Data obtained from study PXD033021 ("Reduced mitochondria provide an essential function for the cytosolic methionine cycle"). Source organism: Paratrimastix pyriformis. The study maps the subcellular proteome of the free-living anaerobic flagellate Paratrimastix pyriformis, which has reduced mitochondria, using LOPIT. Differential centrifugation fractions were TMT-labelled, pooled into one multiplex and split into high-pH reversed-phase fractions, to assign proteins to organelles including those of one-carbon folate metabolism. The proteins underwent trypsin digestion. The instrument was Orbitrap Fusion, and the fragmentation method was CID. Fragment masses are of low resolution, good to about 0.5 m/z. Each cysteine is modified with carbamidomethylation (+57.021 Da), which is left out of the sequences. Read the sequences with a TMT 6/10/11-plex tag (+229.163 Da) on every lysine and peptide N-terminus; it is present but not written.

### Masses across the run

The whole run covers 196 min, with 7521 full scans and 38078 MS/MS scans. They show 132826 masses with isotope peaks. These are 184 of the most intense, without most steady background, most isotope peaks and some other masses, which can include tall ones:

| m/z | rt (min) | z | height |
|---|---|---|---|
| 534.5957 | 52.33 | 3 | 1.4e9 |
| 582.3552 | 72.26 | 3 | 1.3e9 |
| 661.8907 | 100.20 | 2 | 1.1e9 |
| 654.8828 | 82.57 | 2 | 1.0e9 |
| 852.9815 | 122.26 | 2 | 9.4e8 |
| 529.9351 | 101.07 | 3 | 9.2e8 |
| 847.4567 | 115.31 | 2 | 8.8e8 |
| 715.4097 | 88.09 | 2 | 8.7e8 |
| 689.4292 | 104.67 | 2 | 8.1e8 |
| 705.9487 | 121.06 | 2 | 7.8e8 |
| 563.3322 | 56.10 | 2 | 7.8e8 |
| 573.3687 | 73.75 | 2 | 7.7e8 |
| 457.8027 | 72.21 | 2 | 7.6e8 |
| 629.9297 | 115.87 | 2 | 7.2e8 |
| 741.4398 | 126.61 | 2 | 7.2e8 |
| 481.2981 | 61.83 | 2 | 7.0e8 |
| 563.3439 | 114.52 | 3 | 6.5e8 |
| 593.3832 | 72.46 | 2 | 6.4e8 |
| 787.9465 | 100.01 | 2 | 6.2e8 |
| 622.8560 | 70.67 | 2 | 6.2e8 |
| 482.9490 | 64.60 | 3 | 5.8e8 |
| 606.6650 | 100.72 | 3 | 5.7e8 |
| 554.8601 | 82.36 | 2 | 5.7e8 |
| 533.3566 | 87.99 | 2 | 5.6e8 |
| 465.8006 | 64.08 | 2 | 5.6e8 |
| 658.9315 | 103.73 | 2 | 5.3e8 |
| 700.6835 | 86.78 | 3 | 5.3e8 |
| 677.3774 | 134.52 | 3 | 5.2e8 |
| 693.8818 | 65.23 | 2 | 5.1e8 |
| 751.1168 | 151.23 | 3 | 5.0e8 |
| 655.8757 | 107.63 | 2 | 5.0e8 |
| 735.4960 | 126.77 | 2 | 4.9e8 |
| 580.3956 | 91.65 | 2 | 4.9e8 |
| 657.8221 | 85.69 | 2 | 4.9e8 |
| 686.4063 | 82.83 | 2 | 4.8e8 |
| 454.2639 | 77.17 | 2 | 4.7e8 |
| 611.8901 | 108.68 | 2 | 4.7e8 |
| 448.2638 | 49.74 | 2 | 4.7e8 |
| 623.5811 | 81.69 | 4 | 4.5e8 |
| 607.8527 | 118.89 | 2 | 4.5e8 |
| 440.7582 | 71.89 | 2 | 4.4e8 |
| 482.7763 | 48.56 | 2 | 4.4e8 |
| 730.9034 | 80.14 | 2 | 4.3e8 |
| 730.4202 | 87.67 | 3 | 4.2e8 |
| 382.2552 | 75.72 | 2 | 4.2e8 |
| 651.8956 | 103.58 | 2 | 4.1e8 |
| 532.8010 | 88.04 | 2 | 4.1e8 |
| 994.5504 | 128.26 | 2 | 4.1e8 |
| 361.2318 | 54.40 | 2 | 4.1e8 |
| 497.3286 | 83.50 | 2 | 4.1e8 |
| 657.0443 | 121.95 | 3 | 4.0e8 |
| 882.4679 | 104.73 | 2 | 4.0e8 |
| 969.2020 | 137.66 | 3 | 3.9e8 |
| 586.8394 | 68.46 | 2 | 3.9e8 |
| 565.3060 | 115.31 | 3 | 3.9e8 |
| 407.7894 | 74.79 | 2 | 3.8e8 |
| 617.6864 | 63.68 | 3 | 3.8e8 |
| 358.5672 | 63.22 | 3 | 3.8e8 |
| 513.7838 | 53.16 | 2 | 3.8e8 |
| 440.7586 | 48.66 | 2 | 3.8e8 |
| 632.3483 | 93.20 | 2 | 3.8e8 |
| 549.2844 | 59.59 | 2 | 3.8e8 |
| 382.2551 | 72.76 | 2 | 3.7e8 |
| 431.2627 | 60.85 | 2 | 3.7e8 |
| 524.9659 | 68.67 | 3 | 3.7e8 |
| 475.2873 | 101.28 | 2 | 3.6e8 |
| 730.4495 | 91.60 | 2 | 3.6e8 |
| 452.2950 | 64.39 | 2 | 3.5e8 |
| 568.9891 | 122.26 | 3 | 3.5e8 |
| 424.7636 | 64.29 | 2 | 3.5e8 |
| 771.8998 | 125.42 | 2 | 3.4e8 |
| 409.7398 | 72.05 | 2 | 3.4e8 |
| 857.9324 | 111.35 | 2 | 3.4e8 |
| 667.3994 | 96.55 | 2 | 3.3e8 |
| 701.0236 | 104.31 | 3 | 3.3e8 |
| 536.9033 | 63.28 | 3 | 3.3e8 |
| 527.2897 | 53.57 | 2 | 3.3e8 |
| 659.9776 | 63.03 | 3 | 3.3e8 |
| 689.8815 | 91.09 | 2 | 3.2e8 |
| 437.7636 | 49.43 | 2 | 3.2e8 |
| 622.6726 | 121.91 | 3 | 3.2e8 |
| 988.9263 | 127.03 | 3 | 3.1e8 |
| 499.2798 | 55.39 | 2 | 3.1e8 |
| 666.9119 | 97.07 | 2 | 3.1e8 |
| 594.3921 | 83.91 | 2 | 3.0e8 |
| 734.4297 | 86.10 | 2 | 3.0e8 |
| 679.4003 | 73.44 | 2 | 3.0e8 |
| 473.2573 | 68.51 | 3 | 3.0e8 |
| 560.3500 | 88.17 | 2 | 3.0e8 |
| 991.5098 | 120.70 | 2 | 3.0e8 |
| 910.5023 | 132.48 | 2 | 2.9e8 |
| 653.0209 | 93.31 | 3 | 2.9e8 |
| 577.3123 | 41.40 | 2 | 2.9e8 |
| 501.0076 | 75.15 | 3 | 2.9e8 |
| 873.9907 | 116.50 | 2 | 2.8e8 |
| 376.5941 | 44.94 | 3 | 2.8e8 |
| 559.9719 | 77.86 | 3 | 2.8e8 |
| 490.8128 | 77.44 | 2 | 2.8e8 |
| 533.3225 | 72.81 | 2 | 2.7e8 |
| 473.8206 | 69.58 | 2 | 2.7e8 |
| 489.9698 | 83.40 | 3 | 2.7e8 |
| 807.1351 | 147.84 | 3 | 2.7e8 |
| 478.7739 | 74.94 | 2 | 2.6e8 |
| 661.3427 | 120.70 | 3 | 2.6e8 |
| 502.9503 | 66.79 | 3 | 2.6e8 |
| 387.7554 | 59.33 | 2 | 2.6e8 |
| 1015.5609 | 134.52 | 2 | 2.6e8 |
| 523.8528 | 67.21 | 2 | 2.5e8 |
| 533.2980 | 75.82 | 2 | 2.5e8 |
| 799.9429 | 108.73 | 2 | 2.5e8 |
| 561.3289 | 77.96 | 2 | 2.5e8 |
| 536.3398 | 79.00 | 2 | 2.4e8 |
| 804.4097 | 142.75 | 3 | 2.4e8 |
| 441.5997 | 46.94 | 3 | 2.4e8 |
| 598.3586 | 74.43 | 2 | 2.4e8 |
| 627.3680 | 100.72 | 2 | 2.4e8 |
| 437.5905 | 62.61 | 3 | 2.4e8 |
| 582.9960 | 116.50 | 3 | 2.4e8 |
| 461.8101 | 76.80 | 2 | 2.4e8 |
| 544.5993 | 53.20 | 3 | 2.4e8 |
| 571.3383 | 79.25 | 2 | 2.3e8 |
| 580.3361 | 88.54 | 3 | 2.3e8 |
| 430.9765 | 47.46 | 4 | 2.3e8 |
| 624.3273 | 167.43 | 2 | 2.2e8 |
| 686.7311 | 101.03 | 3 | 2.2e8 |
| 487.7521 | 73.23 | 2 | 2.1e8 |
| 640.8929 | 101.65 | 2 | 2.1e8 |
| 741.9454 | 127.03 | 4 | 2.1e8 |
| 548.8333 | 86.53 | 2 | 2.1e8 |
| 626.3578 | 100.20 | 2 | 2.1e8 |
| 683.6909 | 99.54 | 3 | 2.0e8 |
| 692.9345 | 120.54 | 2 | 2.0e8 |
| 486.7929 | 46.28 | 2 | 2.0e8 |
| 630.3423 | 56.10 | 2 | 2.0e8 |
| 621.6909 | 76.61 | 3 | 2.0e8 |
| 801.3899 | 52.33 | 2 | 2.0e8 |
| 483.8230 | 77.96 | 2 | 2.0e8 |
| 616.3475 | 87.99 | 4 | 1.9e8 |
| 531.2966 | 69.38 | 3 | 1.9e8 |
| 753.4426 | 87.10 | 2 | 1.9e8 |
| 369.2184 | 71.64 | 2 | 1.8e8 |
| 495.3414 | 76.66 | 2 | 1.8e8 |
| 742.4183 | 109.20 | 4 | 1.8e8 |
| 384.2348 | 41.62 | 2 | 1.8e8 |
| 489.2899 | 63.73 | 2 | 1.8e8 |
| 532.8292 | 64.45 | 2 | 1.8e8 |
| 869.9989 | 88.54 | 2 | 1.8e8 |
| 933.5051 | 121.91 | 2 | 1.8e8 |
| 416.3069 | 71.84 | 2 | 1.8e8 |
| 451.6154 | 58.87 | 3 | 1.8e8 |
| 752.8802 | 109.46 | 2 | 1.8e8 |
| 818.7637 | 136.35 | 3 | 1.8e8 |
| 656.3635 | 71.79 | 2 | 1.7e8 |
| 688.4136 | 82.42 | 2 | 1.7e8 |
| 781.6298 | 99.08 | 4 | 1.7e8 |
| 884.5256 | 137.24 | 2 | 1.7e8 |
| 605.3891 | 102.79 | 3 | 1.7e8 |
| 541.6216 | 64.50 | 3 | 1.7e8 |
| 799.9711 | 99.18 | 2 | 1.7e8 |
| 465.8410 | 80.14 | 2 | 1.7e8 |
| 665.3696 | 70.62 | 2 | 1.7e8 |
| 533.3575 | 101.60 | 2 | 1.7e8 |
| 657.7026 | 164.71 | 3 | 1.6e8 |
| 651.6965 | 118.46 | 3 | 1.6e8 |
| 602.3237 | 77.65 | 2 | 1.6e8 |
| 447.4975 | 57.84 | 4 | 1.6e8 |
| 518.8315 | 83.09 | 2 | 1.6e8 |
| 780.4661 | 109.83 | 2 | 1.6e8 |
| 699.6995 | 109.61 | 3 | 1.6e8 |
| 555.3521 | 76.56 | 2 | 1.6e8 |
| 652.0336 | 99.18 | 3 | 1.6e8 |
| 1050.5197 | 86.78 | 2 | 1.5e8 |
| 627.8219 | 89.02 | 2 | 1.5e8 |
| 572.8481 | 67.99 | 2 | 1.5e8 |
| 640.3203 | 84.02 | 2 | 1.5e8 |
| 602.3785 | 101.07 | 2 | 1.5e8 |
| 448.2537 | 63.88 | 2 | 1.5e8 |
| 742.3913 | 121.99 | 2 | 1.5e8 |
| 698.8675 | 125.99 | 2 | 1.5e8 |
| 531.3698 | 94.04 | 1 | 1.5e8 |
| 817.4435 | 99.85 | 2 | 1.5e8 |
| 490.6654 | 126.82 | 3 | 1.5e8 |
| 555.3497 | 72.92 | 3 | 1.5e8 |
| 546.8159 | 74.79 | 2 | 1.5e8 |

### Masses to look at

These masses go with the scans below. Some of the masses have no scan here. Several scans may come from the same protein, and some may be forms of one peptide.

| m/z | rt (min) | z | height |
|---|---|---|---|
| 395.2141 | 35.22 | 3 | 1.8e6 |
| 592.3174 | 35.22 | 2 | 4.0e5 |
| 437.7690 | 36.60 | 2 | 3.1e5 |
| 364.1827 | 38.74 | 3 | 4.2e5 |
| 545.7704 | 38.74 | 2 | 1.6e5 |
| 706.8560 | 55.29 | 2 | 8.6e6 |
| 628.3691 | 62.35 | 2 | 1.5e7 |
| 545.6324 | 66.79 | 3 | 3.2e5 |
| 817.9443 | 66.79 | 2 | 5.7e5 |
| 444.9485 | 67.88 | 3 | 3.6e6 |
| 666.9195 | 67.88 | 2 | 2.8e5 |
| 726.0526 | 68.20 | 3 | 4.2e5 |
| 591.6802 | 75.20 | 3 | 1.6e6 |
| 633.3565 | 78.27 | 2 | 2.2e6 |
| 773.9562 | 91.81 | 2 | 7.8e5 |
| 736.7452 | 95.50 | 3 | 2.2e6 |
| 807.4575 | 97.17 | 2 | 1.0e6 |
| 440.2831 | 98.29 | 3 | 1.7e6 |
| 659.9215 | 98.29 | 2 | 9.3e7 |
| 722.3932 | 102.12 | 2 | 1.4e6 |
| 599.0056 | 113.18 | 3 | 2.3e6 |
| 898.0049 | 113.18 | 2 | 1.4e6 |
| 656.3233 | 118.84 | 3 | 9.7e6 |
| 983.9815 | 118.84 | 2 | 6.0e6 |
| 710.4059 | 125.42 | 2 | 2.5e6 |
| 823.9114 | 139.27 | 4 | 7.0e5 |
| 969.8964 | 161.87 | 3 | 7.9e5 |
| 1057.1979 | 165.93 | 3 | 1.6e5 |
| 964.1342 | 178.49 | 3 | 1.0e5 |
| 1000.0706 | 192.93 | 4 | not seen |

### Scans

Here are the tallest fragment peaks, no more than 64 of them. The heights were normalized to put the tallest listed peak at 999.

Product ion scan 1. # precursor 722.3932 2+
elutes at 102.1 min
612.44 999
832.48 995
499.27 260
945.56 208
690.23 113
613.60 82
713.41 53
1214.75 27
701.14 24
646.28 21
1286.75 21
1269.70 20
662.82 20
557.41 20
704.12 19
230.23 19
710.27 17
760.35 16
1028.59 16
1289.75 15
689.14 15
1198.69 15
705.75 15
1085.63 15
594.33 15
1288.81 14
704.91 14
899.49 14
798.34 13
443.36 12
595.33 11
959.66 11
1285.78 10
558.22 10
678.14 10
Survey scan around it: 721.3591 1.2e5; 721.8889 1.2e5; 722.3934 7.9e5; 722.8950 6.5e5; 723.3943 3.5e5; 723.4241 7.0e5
Peak labels: 612.44 is y6; 832.48 is b6; 499.27 is b3; 945.56 is y9; 613.60 is y6 13C; 713.41 is precursor-H2O^2; 646.28 is b4; 1269.70 is b11; 1028.59 is b8; 1198.69 is b10; 1085.63 is b9
Candidates, best first:
- PGDFADPVGIAR 99%
Protein: Membrane-associated apoptosis protein (PAPYR_1946, A0ABQ8UUG7)

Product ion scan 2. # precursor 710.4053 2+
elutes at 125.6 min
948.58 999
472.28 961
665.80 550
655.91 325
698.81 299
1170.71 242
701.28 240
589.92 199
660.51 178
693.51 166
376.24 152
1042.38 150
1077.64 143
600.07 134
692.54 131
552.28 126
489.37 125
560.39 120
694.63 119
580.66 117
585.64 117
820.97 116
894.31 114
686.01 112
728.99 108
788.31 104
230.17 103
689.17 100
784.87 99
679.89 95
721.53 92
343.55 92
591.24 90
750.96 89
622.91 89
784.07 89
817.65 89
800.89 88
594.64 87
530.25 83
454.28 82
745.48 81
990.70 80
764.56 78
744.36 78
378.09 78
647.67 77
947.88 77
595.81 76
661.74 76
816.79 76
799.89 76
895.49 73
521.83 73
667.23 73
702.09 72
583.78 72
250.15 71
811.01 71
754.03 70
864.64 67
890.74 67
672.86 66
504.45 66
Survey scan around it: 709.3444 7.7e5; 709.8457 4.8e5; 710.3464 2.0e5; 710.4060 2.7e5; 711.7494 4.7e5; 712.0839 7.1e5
Peak labels: 948.58 is y8; 472.28 is y4 or b2; 701.28 is precursor-H2O^2; 1077.64 is y9; 585.64 is b3; 343.55 is b1; 454.28 is b2-H2O or y4-H2O
Candidates, best first:
- IELTFDPSLR 35%
- another sequence or form 65%
Protein: Uncharacterized protein (PAPYR_6162, A0ABQ8UG00), if the peptide is right

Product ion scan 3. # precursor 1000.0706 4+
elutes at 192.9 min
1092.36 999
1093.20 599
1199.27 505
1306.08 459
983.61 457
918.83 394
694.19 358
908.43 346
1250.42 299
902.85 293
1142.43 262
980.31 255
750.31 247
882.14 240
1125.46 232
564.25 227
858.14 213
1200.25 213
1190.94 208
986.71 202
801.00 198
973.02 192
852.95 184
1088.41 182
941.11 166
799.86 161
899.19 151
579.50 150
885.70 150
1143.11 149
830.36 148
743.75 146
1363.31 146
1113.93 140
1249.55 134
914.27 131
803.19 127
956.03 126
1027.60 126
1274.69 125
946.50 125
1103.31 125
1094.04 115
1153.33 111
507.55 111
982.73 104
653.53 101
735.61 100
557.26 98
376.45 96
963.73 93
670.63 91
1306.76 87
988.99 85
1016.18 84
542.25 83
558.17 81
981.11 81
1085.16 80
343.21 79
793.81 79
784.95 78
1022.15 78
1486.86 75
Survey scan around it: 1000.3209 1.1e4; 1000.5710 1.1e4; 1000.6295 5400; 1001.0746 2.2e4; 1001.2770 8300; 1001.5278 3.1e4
Peak labels: 1092.36 is y19^2; 1199.27 is y21^2; 1306.08 is y23^2; 694.19 is b12^2; 1027.60 is b19^2; 343.21 is b1
Candidates, best first:
- LASAVGADVLM[+15.9949]ILTDVPAAIINYGKPNAQALGTVR 90%
Protein: Carbamate kinase (PAPYR_6208, A0ABQ8UFR7)

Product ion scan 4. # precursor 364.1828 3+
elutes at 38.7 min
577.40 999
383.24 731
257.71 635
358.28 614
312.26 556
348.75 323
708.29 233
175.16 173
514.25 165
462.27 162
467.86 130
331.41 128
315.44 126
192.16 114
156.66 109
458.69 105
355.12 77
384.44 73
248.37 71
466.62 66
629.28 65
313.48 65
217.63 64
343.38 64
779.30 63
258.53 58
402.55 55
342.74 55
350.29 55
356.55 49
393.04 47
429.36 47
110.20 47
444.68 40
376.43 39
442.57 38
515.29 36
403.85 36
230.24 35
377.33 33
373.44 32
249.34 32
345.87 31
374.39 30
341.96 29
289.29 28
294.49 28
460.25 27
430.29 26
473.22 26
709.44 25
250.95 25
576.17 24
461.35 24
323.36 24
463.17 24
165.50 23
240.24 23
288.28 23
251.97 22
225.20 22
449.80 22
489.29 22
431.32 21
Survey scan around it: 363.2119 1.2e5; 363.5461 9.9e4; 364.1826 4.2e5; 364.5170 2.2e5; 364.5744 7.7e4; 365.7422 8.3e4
Peak labels: 577.40 is b3; 383.24 is y3; 257.71 is y4^2; 358.28 is precursor-H2O^3; 312.26 is y2; 708.29 is b4; 175.16 is y1; 514.25 is y4; 462.27 is b2; 331.41 is b1; 315.44 is y5^2; 192.16 is y3^2; 156.66 is y2^2; 458.69 is b6^2; 384.44 is y3 13C; 629.28 is y5; 779.30 is b5; 515.29 is y4 13C; 709.44 is b4 13C; 463.17 is b2 13C
Candidates, best first:
- TMDMAHR 99%
Protein: Membrane-associated apoptosis protein (PAPYR_1946, A0ABQ8UUG7)

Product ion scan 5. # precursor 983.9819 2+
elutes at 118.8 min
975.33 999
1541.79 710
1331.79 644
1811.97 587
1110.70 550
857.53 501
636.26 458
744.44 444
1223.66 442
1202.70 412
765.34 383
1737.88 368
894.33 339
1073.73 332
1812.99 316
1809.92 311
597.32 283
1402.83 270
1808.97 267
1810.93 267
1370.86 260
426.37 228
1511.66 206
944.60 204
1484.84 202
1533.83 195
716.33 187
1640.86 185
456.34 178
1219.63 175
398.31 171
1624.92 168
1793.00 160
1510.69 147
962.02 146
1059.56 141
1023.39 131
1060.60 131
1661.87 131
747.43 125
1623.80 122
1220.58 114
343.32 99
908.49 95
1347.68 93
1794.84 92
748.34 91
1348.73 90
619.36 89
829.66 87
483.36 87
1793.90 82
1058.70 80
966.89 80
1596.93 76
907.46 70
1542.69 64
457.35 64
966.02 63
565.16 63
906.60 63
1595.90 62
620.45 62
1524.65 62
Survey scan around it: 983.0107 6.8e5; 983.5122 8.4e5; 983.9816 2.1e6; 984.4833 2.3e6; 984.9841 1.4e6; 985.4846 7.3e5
Peak labels: 975.33 is precursor-H2O^2; 1541.79 is y13; 1331.79 is b10; 1110.70 is y9; 857.53 is b6; 636.26 is y5; 744.44 is b5; 1223.66 is y10; 1202.70 is b9; 765.34 is y6; 894.33 is y7; 1073.73 is b8; 597.32 is b4; 1402.83 is b11; 1370.86 is y11; 426.37 is b2; 944.60 is b7; 1484.84 is y12; 1533.83 is b12; 1640.86 is y14; 398.31 is a2; 1793.00 is b14; 1023.39 is y8; 1661.87 is b13; 747.43 is y6-H2O; 1623.80 is y14-NH3; 619.36 is y5-NH3; 829.66 is a6; 483.36 is b3; 1793.90 is b14 13C; 1542.69 is y13 13C; 565.16 is y4; 1524.65 is y13-NH3
Candidates, best first:
- PVGNFLSEEEAMQMR 99%
Protein: Carbamate kinase (PAPYR_6208, A0ABQ8UFR7)

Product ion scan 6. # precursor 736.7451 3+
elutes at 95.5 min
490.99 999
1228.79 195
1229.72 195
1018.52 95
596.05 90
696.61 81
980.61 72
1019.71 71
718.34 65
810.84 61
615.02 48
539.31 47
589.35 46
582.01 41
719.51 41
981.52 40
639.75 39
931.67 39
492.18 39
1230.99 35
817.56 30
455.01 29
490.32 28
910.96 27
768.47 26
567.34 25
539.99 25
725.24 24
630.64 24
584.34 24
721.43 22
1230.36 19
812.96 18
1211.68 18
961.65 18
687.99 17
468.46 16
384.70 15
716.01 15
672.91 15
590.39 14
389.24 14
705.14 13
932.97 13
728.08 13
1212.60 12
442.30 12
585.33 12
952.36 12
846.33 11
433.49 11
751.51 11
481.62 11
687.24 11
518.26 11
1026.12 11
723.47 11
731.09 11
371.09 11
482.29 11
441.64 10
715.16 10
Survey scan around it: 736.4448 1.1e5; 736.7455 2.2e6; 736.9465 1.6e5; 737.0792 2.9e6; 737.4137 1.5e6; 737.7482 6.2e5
Peak labels: 490.99 is b7^2; 1228.79 is y11; 1018.52 is y9; 596.05 is b9^2; 696.61 is b11^2; 980.61 is b7; 1019.71 is y9 13C; 718.34 is y6; 615.02 is y11^2; 539.31 is b8^2; 589.35 is y5; 981.52 is b7 13C; 931.67 is y8; 817.56 is y7; 768.47 is b5; 567.34 is b3-NH3; 584.34 is b3; 590.39 is y5 13C; 585.33 is b3 13C
Candidates, best first:
- RVVPSPDPISNVEAETIR 99%
Protein: Carbamate kinase (PAPYR_6208, A0ABQ8UFR7)

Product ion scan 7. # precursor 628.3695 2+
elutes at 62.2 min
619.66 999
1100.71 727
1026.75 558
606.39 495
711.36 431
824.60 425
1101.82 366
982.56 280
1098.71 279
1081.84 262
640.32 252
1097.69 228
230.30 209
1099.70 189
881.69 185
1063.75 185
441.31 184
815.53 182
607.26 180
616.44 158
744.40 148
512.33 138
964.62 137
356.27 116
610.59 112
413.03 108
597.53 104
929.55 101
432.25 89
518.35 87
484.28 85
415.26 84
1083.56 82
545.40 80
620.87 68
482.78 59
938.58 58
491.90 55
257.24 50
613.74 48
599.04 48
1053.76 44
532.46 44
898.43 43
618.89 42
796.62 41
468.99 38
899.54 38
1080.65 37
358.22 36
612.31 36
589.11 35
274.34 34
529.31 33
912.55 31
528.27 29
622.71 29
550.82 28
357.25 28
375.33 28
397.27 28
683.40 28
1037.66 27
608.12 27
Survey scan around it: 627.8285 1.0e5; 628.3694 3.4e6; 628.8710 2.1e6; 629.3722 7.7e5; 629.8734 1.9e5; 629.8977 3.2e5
Peak labels: 619.66 is precursor-H2O^2; 711.36 is b5; 824.60 is b6; 982.56 is b8; 1081.84 is b9; 640.32 is b4; 881.69 is b7; 1063.75 is b9-H2O; 441.31 is b2; 815.53 is y8; 616.44 is y6; 744.40 is y7; 512.33 is b3; 964.62 is b8-H2O; 929.55 is y9; 432.25 is y4; 484.28 is a3; 415.26 is y4-NH3; 545.40 is y5; 257.24 is y2-NH3; 1053.76 is a9; 796.62 is a6; 358.22 is y3-NH3; 612.31 is a4; 274.34 is y2; 912.55 is y9-NH3; 528.27 is y5-NH3; 375.33 is y3
Candidates, best first:
- PNAQALGTVR 99%
Protein: Carbamate kinase (PAPYR_6208, A0ABQ8UFR7)

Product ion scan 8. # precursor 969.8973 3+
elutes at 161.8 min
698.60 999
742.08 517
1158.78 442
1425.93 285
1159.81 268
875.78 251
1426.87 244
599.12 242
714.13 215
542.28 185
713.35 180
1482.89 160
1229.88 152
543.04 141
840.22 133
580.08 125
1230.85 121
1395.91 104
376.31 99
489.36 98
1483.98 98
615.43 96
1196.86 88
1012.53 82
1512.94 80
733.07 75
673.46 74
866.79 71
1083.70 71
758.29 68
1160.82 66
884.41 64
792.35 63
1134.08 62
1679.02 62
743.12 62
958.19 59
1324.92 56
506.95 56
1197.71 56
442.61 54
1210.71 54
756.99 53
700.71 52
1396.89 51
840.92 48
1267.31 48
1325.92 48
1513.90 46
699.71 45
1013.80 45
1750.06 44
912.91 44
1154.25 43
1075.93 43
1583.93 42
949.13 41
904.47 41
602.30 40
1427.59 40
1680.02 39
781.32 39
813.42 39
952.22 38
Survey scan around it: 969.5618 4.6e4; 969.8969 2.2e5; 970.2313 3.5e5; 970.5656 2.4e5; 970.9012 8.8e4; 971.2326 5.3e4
Peak labels: 698.60 is b11^2; 742.08 is b12^2; 1158.78 is y8; 1425.93 is y11; 1159.81 is y8 13C; 875.78 is b15^2; 1426.87 is y11 13C; 599.12 is b9^2; 713.35 is y11^2; 1482.89 is b12; 1229.88 is y9; 840.22 is b14^2; 580.08 is y8^2; 1230.85 is y9 13C; 1395.91 is b11; 376.31 is y1; 489.36 is y2; 1483.98 is b12 13C; 615.43 is y9^2; 1196.86 is b9; 1012.53 is y17^2 or b7; 1512.94 is y12; 733.07 is b12-H2O^2; 673.46 is y4; 1083.70 is b8; 1679.02 is b14; 1324.92 is b10; 1197.71 is b9 13C; 756.99 is y12^2; 1396.89 is b11 13C; 1325.92 is b10 13C; 1513.90 is y12 13C; 1750.06 is b15; 1583.93 is y13; 1680.02 is b14 13C
Candidates, best first:
- LQQTLAQALQASPVAPECVALLK 99%
Protein: Membrane-associated apoptosis protein (PAPYR_1946, A0ABQ8UUG7)

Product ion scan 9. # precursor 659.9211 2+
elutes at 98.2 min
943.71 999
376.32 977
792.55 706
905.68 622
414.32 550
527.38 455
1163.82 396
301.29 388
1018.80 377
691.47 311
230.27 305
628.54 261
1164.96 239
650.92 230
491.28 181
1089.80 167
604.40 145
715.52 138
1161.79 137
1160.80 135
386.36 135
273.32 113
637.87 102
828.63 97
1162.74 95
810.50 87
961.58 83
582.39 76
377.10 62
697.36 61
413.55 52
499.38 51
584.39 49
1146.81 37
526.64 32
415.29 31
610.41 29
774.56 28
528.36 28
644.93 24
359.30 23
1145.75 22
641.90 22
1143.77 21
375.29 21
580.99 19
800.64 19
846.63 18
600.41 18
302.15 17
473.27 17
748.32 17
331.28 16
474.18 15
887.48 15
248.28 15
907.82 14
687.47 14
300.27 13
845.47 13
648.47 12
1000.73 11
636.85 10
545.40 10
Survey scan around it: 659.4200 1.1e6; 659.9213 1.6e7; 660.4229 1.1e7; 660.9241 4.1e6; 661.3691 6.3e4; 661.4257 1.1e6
Peak labels: 943.71 is b7; 376.32 is y1; 792.55 is y5; 905.68 is y6; 414.32 is b2; 527.38 is b3; 301.29 is b1; 1018.80 is y7; 691.47 is y4; 628.54 is b4; 650.92 is precursor-H2O^2; 491.28 is y2; 604.40 is y3; 715.52 is b5; 386.36 is a2; 273.32 is a1; 828.63 is b6; 810.50 is b6-H2O; 697.36 is b5-H2O; 499.38 is a3; 415.29 is b2 13C; 610.41 is b4-H2O; 774.56 is y5-H2O; 528.36 is b3 13C; 359.30 is y1-NH3; 1000.73 is y7-H2O
Candidates, best first:
- AIITSLDK 99%
Protein: Carbamate kinase (PAPYR_6208, A0ABQ8UFR7)

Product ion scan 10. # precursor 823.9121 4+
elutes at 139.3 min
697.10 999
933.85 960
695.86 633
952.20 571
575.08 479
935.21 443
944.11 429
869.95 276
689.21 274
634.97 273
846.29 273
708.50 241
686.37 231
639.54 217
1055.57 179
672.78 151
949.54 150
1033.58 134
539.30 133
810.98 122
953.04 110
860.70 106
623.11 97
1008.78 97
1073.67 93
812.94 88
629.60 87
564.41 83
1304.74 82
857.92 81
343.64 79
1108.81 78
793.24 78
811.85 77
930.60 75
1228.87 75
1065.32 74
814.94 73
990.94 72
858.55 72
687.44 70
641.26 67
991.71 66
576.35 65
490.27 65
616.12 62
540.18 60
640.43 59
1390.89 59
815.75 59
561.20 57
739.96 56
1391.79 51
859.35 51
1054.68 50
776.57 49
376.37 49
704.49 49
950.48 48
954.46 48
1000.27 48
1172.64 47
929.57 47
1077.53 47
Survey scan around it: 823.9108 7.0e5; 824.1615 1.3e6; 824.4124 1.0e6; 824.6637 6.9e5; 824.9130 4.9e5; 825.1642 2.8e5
Peak labels: no ion series assigned
Candidates, best first: none found

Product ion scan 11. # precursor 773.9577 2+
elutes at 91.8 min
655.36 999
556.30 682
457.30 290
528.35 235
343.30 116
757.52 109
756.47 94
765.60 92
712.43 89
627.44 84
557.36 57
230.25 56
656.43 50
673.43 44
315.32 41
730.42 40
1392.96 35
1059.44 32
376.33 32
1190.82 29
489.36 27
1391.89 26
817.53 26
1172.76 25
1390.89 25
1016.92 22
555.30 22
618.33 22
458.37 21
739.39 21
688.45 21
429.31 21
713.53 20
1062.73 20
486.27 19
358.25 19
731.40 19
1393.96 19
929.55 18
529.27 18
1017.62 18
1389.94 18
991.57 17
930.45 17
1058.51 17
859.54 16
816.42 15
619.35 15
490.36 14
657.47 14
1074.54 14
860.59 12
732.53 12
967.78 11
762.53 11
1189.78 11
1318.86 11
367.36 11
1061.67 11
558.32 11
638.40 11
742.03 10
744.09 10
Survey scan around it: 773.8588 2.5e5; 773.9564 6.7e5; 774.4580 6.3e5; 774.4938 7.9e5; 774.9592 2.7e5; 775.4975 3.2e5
Peak labels: 376.33 is y1; 489.36 is y2; 1172.76 is y8-NH3; 618.33 is y3; 688.45 is b4
Candidates, best first:
- QQAMQLELK 90%
Protein: Lupus brain antigen (PAPYR_366, A0ABQ8UXD1)

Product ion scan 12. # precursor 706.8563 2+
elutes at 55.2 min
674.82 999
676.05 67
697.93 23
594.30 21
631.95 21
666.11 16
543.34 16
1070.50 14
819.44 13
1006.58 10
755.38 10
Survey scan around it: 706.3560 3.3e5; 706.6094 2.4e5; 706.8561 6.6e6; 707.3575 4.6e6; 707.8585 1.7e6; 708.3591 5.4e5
Peak labels: 697.93 is precursor-H2O^2; 594.30 is y4; 543.34 is b3; 819.44 is b5
Candidates, best first:
- LAEM[+15.9949]EQYQR 90%
Protein: Carbamate kinase (PAPYR_6208, A0ABQ8UFR7)

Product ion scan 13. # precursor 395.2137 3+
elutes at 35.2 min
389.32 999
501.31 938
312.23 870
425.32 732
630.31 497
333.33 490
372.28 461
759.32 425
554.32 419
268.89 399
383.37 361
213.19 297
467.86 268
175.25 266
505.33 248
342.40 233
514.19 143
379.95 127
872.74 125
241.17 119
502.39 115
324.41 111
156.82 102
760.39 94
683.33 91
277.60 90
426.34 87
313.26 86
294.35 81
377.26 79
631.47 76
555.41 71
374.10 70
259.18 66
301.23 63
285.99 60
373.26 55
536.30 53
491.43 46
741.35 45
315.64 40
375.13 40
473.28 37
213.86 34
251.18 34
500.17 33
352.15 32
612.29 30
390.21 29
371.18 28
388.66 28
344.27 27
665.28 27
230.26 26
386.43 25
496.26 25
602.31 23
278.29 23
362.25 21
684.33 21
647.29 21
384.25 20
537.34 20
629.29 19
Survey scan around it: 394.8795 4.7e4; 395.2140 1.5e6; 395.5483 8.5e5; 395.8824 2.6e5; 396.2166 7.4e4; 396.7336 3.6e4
Peak labels: 389.32 is precursor-H2O^3; 501.31 is b3; 312.23 is y2; 425.32 is y3; 630.31 is b4; 333.33 is y5-H2O^2; 372.28 is b2; 759.32 is b5; 554.32 is y4; 213.19 is y3^2; 175.25 is y1; 505.33 is b7^2; 342.40 is y5^2; 502.39 is b3 13C; 156.82 is y2^2; 760.39 is b5 13C; 683.33 is y5; 277.60 is y4^2; 426.34 is y3 13C; 631.47 is b4 13C; 555.41 is y4 13C; 301.23 is b1; 373.26 is b2 13C; 536.30 is y4-H2O; 741.35 is b5-H2O; 473.28 is a3; 344.27 is a2; 684.33 is y5 13C
Candidates, best first:
- AAEEEIHR 99%
Protein: Membrane-associated apoptosis protein (PAPYR_1946, A0ABQ8UUG7)

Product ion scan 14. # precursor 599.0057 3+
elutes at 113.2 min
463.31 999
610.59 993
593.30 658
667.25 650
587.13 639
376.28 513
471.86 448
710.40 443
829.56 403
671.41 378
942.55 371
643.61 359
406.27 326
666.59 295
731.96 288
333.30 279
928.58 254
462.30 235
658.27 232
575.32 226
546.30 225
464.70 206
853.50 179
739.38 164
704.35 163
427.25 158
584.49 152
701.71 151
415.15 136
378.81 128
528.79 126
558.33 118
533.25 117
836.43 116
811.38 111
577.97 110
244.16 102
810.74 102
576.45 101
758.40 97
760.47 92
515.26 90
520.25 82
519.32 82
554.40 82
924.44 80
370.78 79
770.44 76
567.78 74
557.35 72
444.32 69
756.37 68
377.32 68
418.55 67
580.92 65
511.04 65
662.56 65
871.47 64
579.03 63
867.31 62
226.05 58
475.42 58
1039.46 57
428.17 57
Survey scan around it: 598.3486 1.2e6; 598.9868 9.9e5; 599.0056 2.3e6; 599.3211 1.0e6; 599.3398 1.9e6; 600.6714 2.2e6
Peak labels: 463.31 is y2; 610.59 is y3 or y9-H2O^2; 667.25 is b10^2; 376.28 is y1; 471.86 is b7^2; 710.40 is b11^2; 829.56 is b6; 671.41 is b4; 942.55 is b7; 406.27 is b6-H2O^2; 853.50 is y5; 739.38 is y4; 427.25 is y5^2; 584.49 is b9-H2O^2; 415.15 is b6^2; 528.79 is b8^2; 558.33 is b3; 836.43 is y5-NH3; 758.40 is b5; 519.32 is y7^2; 377.32 is y1 13C
Candidates, best first:
- EQALSALNEFSK 99%
Protein: Membrane-associated apoptosis protein (PAPYR_1946, A0ABQ8UUG7)

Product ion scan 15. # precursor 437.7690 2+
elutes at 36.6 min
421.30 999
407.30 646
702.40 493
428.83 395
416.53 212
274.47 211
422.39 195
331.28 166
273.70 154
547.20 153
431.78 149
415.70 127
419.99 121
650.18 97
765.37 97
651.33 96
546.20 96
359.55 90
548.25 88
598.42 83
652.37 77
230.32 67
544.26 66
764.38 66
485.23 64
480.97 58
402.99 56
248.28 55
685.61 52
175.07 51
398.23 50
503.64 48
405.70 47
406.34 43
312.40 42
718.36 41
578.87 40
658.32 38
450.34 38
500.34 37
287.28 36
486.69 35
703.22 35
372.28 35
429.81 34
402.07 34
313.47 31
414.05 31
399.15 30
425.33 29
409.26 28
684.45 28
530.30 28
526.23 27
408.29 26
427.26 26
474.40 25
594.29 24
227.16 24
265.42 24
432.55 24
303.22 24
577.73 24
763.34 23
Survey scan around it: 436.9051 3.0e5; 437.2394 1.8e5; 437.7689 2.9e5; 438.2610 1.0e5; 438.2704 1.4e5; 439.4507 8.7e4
Peak labels: no ion series assigned
Candidates, best first: none found

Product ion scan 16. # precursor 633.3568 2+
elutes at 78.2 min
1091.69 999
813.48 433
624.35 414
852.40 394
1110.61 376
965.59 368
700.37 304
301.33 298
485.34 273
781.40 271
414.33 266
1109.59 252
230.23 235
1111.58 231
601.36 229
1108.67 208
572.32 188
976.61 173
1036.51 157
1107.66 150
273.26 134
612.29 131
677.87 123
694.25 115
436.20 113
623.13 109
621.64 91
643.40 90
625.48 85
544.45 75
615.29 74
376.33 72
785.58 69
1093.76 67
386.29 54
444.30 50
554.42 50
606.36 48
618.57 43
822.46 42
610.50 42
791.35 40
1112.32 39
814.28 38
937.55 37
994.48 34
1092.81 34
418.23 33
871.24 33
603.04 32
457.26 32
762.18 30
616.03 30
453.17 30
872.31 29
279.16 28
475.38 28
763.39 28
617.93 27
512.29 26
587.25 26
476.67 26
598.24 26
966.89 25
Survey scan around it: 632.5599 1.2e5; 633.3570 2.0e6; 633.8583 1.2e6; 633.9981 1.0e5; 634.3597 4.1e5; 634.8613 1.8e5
Peak labels: 1091.69 is b9; 813.48 is b7; 624.35 is precursor-H2O^2; 852.40 is y8; 965.59 is y9; 700.37 is b6; 301.33 is b1; 485.34 is b3; 781.40 is y7; 414.33 is b2; 572.32 is b4; 976.61 is b8; 273.26 is a1; 694.25 is y6; 436.20 is y3-NH3; 643.40 is b5; 544.45 is a4; 785.58 is a7; 386.29 is a2; 554.42 is b4-H2O; 606.36 is y5-NH3; 1092.81 is b9 13C; 457.26 is a3; 453.17 is y3
Candidates, best first:
- ALASAGLYDR 99%
Protein: Lupus brain antigen (PAPYR_366, A0ABQ8UXD1)

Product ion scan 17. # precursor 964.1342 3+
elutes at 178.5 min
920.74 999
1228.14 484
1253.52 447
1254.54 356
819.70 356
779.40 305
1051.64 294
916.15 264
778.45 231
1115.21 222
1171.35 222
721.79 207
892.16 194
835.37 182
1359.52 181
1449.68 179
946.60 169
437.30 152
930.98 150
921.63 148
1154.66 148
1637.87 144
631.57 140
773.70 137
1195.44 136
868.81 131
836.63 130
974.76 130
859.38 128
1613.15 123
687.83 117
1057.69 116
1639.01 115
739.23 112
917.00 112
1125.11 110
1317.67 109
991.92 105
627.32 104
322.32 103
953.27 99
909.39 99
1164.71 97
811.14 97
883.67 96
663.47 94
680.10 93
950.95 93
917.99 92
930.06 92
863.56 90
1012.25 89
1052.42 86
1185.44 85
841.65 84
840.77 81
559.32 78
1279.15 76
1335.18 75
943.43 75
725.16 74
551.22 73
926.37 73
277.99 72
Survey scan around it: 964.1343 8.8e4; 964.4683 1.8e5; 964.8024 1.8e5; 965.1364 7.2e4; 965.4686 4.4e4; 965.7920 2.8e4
Peak labels: 920.74 is b13^2; 1253.52 is b8; 1254.54 is b8 13C; 819.70 is y13^2; 1051.64 is y8; 778.45 is y6; 1171.35 is b17^2; 721.79 is y11^2; 835.37 is b5; 1449.68 is b10; 946.60 is b6-H2O; 437.30 is y3; 1637.87 is y13; 1639.01 is y13 13C; 322.32 is y2; 1164.71 is y9; 663.47 is y5; 559.32 is b3; 725.16 is b10^2
Candidates, best first:
- DTIFEECEPVYNLCLDILDFR 99%
Protein: Membrane-associated apoptosis protein (PAPYR_1946, A0ABQ8UUG7)

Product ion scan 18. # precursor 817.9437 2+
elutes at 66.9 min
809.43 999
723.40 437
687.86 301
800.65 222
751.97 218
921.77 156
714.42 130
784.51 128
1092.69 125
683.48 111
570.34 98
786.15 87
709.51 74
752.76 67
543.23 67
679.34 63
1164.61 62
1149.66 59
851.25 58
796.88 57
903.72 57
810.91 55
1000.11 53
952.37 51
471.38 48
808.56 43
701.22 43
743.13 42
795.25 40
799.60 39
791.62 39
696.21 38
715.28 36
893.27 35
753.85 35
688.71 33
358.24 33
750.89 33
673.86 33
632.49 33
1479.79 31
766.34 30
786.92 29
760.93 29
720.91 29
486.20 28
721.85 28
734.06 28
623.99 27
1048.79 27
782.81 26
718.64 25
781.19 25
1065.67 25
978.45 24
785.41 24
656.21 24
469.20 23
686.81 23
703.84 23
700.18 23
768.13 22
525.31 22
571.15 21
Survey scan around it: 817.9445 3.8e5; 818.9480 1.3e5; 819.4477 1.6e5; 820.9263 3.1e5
Peak labels: 809.43 is precursor-H2O^2; 723.40 is b12^2; 687.86 is b11^2; 751.97 is b13^2; 921.77 is b6; 714.42 is y8; 784.51 is b5; 1092.69 is b8; 683.48 is b4; 570.34 is b3; 543.23 is y6; 1164.61 is y12; 1149.66 is b9; 851.25 is y9; 903.72 is b6-H2O; 952.37 is y10; 471.38 is b2; 715.28 is y8 13C; 358.24 is b1; 486.20 is y5; 785.41 is b5 13C; 469.20 is y5-NH3; 525.31 is y6-H2O; 571.15 is b3 13C
Candidates, best first:
- QIVLTHGNGPQAGN 99%
Protein: Carbamate kinase (PAPYR_6208, A0ABQ8UFR7)

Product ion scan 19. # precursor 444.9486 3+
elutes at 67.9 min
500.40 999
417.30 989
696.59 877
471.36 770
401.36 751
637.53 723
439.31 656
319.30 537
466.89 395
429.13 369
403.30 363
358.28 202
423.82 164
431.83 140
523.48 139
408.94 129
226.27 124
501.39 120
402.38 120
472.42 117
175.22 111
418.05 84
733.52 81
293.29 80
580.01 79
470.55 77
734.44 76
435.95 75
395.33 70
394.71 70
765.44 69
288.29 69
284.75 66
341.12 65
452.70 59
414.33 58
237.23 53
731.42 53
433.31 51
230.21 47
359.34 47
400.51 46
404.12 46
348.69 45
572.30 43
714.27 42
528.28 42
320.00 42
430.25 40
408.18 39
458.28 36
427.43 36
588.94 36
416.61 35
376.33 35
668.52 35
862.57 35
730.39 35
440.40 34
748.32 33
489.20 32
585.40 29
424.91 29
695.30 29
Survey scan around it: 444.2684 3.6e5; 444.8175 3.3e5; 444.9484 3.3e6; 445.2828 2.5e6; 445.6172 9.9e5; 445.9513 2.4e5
Peak labels: 500.40 is y4; 417.30 is b5^2; 696.59 is b4; 471.36 is b2; 401.36 is y3; 637.53 is y5; 439.31 is precursor-H2O^3; 319.30 is y5^2; 466.89 is b6^2; 358.28 is b1; 431.83 is y7^2; 523.48 is b7^2; 501.39 is y4 13C; 402.38 is y3 13C; 472.42 is b2 13C; 175.22 is y1; 580.01 is b8^2; 765.44 is y6; 288.29 is y2; 359.34 is b1 13C; 862.57 is y7
Candidates, best first:
- QLPQHVILR 99%
Protein: F5/8 type C domain-containing protein (PAPYR_3495, A0ABQ8UMP8)

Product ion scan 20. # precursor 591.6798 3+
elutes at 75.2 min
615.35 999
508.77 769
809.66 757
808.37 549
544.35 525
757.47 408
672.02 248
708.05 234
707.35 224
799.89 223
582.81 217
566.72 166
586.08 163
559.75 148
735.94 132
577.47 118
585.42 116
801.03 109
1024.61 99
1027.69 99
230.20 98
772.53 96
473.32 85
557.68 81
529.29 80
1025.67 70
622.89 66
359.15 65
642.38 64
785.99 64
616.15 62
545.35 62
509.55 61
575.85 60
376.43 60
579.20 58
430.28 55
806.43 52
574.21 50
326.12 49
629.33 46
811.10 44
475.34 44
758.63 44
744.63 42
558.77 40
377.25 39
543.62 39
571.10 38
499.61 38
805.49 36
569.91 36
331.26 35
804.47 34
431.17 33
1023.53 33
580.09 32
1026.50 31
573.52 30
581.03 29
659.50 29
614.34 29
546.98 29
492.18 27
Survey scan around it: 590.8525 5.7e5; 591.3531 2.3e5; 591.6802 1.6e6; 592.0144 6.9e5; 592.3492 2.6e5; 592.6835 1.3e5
Peak labels: 615.35 is b7^2; 508.77 is y7^2; 544.35 is y5; 757.47 is b5; 672.02 is b8^2; 708.05 is y11^2; 707.35 is b9^2; 799.89 is b11^2; 566.72 is y8^2; 586.08 is precursor-H2O^3; 735.94 is b10^2; 557.68 is b6^2 or y8-H2O^2; 529.29 is b3; 622.89 is y9^2; 359.15 is b1; 642.38 is b4; 545.35 is y5 13C; 430.28 is b2; 758.63 is b5 13C; 331.26 is a1; 659.50 is y6
Candidates, best first:
- EAVIDKDLAGQR 99%
Protein: Carbamate kinase (PAPYR_6208, A0ABQ8UFR7)

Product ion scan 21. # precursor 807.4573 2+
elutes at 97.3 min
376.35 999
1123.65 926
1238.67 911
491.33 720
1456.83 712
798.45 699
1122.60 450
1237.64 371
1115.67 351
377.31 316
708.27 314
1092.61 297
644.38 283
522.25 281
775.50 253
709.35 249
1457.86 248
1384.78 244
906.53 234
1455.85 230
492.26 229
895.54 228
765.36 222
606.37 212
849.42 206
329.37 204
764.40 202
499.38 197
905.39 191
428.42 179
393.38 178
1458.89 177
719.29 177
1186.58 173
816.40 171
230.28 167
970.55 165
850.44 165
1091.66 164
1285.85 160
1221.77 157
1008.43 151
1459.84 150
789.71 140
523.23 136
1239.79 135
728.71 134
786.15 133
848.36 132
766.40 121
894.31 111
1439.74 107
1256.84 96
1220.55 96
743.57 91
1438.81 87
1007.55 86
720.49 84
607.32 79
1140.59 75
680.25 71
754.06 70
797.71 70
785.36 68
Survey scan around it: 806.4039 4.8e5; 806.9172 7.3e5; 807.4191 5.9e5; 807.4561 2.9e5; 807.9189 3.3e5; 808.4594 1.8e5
Peak labels: 1122.60 is b10-H2O; 1115.67 is y11; 644.38 is y6; 329.37 is b1; 499.38 is b3; 428.42 is b2; 1186.58 is y12; 816.40 is y8; 970.55 is b8; 1285.85 is y13; 1221.77 is b11-H2O; 1439.74 is b13; 1140.59 is b10
Candidates, best first:
- VVAPSDGDVAVLSR 99%
Protein: Uncharacterized protein (PAPYR_4985, A0ABQ8UR31)

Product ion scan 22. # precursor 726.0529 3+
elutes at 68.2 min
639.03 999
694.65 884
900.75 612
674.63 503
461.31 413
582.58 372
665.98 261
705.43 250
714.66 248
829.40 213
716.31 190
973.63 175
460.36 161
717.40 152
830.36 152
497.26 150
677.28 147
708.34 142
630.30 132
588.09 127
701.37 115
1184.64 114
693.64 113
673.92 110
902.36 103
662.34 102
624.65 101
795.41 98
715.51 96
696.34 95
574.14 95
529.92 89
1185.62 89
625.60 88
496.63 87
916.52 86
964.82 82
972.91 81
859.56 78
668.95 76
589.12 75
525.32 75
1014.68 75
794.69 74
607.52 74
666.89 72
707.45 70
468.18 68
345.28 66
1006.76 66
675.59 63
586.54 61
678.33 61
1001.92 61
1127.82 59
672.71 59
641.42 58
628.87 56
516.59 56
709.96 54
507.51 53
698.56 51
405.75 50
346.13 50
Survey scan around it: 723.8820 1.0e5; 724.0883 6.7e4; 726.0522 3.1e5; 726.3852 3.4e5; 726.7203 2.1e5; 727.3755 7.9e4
Peak labels: 639.03 is b11^2; 900.75 is y8; 674.63 is b12^2; 461.31 is b7^2; 582.58 is b10^2; 829.40 is y7; 716.31 is y6; 460.36 is y4; 497.26 is a3; 588.09 is y5; 1184.64 is y11; 795.41 is b14^2; 696.34 is b5; 1185.62 is y11 13C; 496.63 is b8^2; 916.52 is b16^2; 972.91 is b17^2; 468.18 is b2; 345.28 is y3; 507.51 is y9^2
Candidates, best first:
- THGNGPQAGNLALQQDLGR 99%
Protein: Carbamate kinase (PAPYR_6208, A0ABQ8UFR7)

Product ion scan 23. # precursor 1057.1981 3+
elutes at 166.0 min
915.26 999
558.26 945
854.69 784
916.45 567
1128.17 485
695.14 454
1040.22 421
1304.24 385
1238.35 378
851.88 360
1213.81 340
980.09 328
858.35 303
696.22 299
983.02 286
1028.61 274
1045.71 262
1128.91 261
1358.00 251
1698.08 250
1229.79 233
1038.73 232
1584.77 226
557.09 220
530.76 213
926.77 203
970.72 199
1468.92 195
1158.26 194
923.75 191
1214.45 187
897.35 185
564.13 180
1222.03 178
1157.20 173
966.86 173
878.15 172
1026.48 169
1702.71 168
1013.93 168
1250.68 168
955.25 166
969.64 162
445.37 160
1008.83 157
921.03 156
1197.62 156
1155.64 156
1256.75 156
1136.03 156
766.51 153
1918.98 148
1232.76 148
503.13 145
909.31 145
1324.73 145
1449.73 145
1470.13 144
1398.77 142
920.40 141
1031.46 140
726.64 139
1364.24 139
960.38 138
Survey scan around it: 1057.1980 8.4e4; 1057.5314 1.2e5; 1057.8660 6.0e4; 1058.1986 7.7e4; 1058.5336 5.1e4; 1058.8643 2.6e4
Peak labels: 915.26 is y7 or b16^2; 558.26 is b4; 854.69 is b7; 1128.17 is b20^2; 695.14 is y5; 1238.35 is b22^2; 851.88 is y15^2; 1213.81 is y10 or y21-H2O^2; 858.35 is y6; 1028.61 is y8; 1468.92 is b12; 897.35 is y7-H2O; 564.13 is y4; 445.37 is b3; 1256.75 is b10
Candidates, best first:
- TGGIPAQPW[+3.9949]DIVGAMTQGQIGYMFQNR 35%
- another sequence or form 65%
Protein: Carbamate kinase (PAPYR_6208, A0ABQ8UFR7), if the peptide is right

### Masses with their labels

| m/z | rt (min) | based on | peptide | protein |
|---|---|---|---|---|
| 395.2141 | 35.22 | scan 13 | AAEEEIHR | Membrane-associated apoptosis protein (A0ABQ8UUG7) |
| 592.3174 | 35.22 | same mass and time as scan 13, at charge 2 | AAEEEIHR | Membrane-associated apoptosis protein (A0ABQ8UUG7) |
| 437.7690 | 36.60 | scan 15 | no label | - |
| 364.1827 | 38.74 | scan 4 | TMDMAHR | Membrane-associated apoptosis protein (A0ABQ8UUG7) |
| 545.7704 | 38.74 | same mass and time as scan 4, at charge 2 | TMDMAHR | Membrane-associated apoptosis protein (A0ABQ8UUG7) |
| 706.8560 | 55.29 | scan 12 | LAEM[+15.9949]EQYQR | Carbamate kinase (A0ABQ8UFR7) |
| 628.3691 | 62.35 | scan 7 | PNAQALGTVR | Carbamate kinase (A0ABQ8UFR7) |
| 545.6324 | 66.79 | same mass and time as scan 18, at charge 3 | QIVLTHGNGPQAGN | Carbamate kinase (A0ABQ8UFR7) |
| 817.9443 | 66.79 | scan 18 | QIVLTHGNGPQAGN | Carbamate kinase (A0ABQ8UFR7) |
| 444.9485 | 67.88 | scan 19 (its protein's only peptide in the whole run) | QLPQHVILR | F5/8 type C domain-containing protein (A0ABQ8UMP8) (rests on one peptide) |
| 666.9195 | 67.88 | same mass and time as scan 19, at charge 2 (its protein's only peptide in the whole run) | QLPQHVILR | F5/8 type C domain-containing protein (A0ABQ8UMP8) (rests on one peptide) |
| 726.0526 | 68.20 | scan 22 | THGNGPQAGNLALQQDLGR | Carbamate kinase (A0ABQ8UFR7) |
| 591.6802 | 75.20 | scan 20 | EAVIDKDLAGQR | Carbamate kinase (A0ABQ8UFR7) |
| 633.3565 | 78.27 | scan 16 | ALASAGLYDR | Lupus brain antigen (A0ABQ8UXD1) |
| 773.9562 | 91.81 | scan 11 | QQAMQLELK | Lupus brain antigen (A0ABQ8UXD1) |
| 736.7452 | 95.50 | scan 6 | RVVPSPDPISNVEAETIR | Carbamate kinase (A0ABQ8UFR7) |
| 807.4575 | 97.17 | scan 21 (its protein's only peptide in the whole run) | VVAPSDGDVAVLSR | Uncharacterized protein (A0ABQ8UR31) (rests on one peptide) |
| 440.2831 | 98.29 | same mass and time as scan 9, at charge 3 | AIITSLDK | Carbamate kinase (A0ABQ8UFR7) |
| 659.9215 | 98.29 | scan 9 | AIITSLDK | Carbamate kinase (A0ABQ8UFR7) |
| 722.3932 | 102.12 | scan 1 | PGDFADPVGIAR | Membrane-associated apoptosis protein (A0ABQ8UUG7) |
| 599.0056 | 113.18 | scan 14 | EQALSALNEFSK | Membrane-associated apoptosis protein (A0ABQ8UUG7) |
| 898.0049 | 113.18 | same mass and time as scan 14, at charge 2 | EQALSALNEFSK | Membrane-associated apoptosis protein (A0ABQ8UUG7) |
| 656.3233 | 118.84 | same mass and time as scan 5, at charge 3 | PVGNFLSEEEAMQMR | Carbamate kinase (A0ABQ8UFR7) |
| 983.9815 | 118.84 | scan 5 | PVGNFLSEEEAMQMR | Carbamate kinase (A0ABQ8UFR7) |
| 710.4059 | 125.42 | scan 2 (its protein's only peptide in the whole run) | IELTFDPSLR (only a guess) | Uncharacterized protein (A0ABQ8UG00), if the peptide is right (rests on one peptide) |
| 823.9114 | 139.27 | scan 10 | no label | - |
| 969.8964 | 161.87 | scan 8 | LQQTLAQALQASPVAPECVALLK | Membrane-associated apoptosis protein (A0ABQ8UUG7) |
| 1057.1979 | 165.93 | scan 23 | TGGIPAQPW[+3.9949]DIVGAMTQGQIGYMFQNR (only a guess) | Carbamate kinase (A0ABQ8UFR7), if the peptide is right |
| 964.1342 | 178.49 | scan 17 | DTIFEECEPVYNLCLDILDFR | Membrane-associated apoptosis protein (A0ABQ8UUG7) |
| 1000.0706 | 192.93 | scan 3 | LASAVGADVLM[+15.9949]ILTDVPAAIINYGKPNAQALGTVR | Carbamate kinase (A0ABQ8UFR7) |

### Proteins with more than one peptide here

- Scans 1, 4, 8, 13, 14 and 17: 6 peptides of Membrane-associated apoptosis protein (PAPYR_1946, A0ABQ8UUG7). These scans cover residues 38-70, 424-442, 669-691 and 755-762 of its 1672 residues.
- Scans 3, 5, 6, 7, 9, 12, 18, 20 and 22: 9 peptides of Carbamate kinase (PAPYR_6208, A0ABQ8UFR7). These scans cover residues 46-68, 133-147, 167-184, 215-270 and 297-304 of its 319 residues. Scan 23 may belong here too.
- Scans 11 and 16: 2 peptides of Lupus brain antigen (PAPYR_366, A0ABQ8UXD1). These scans cover residues 1311-1320 and 2604-2612 of its 2636 residues.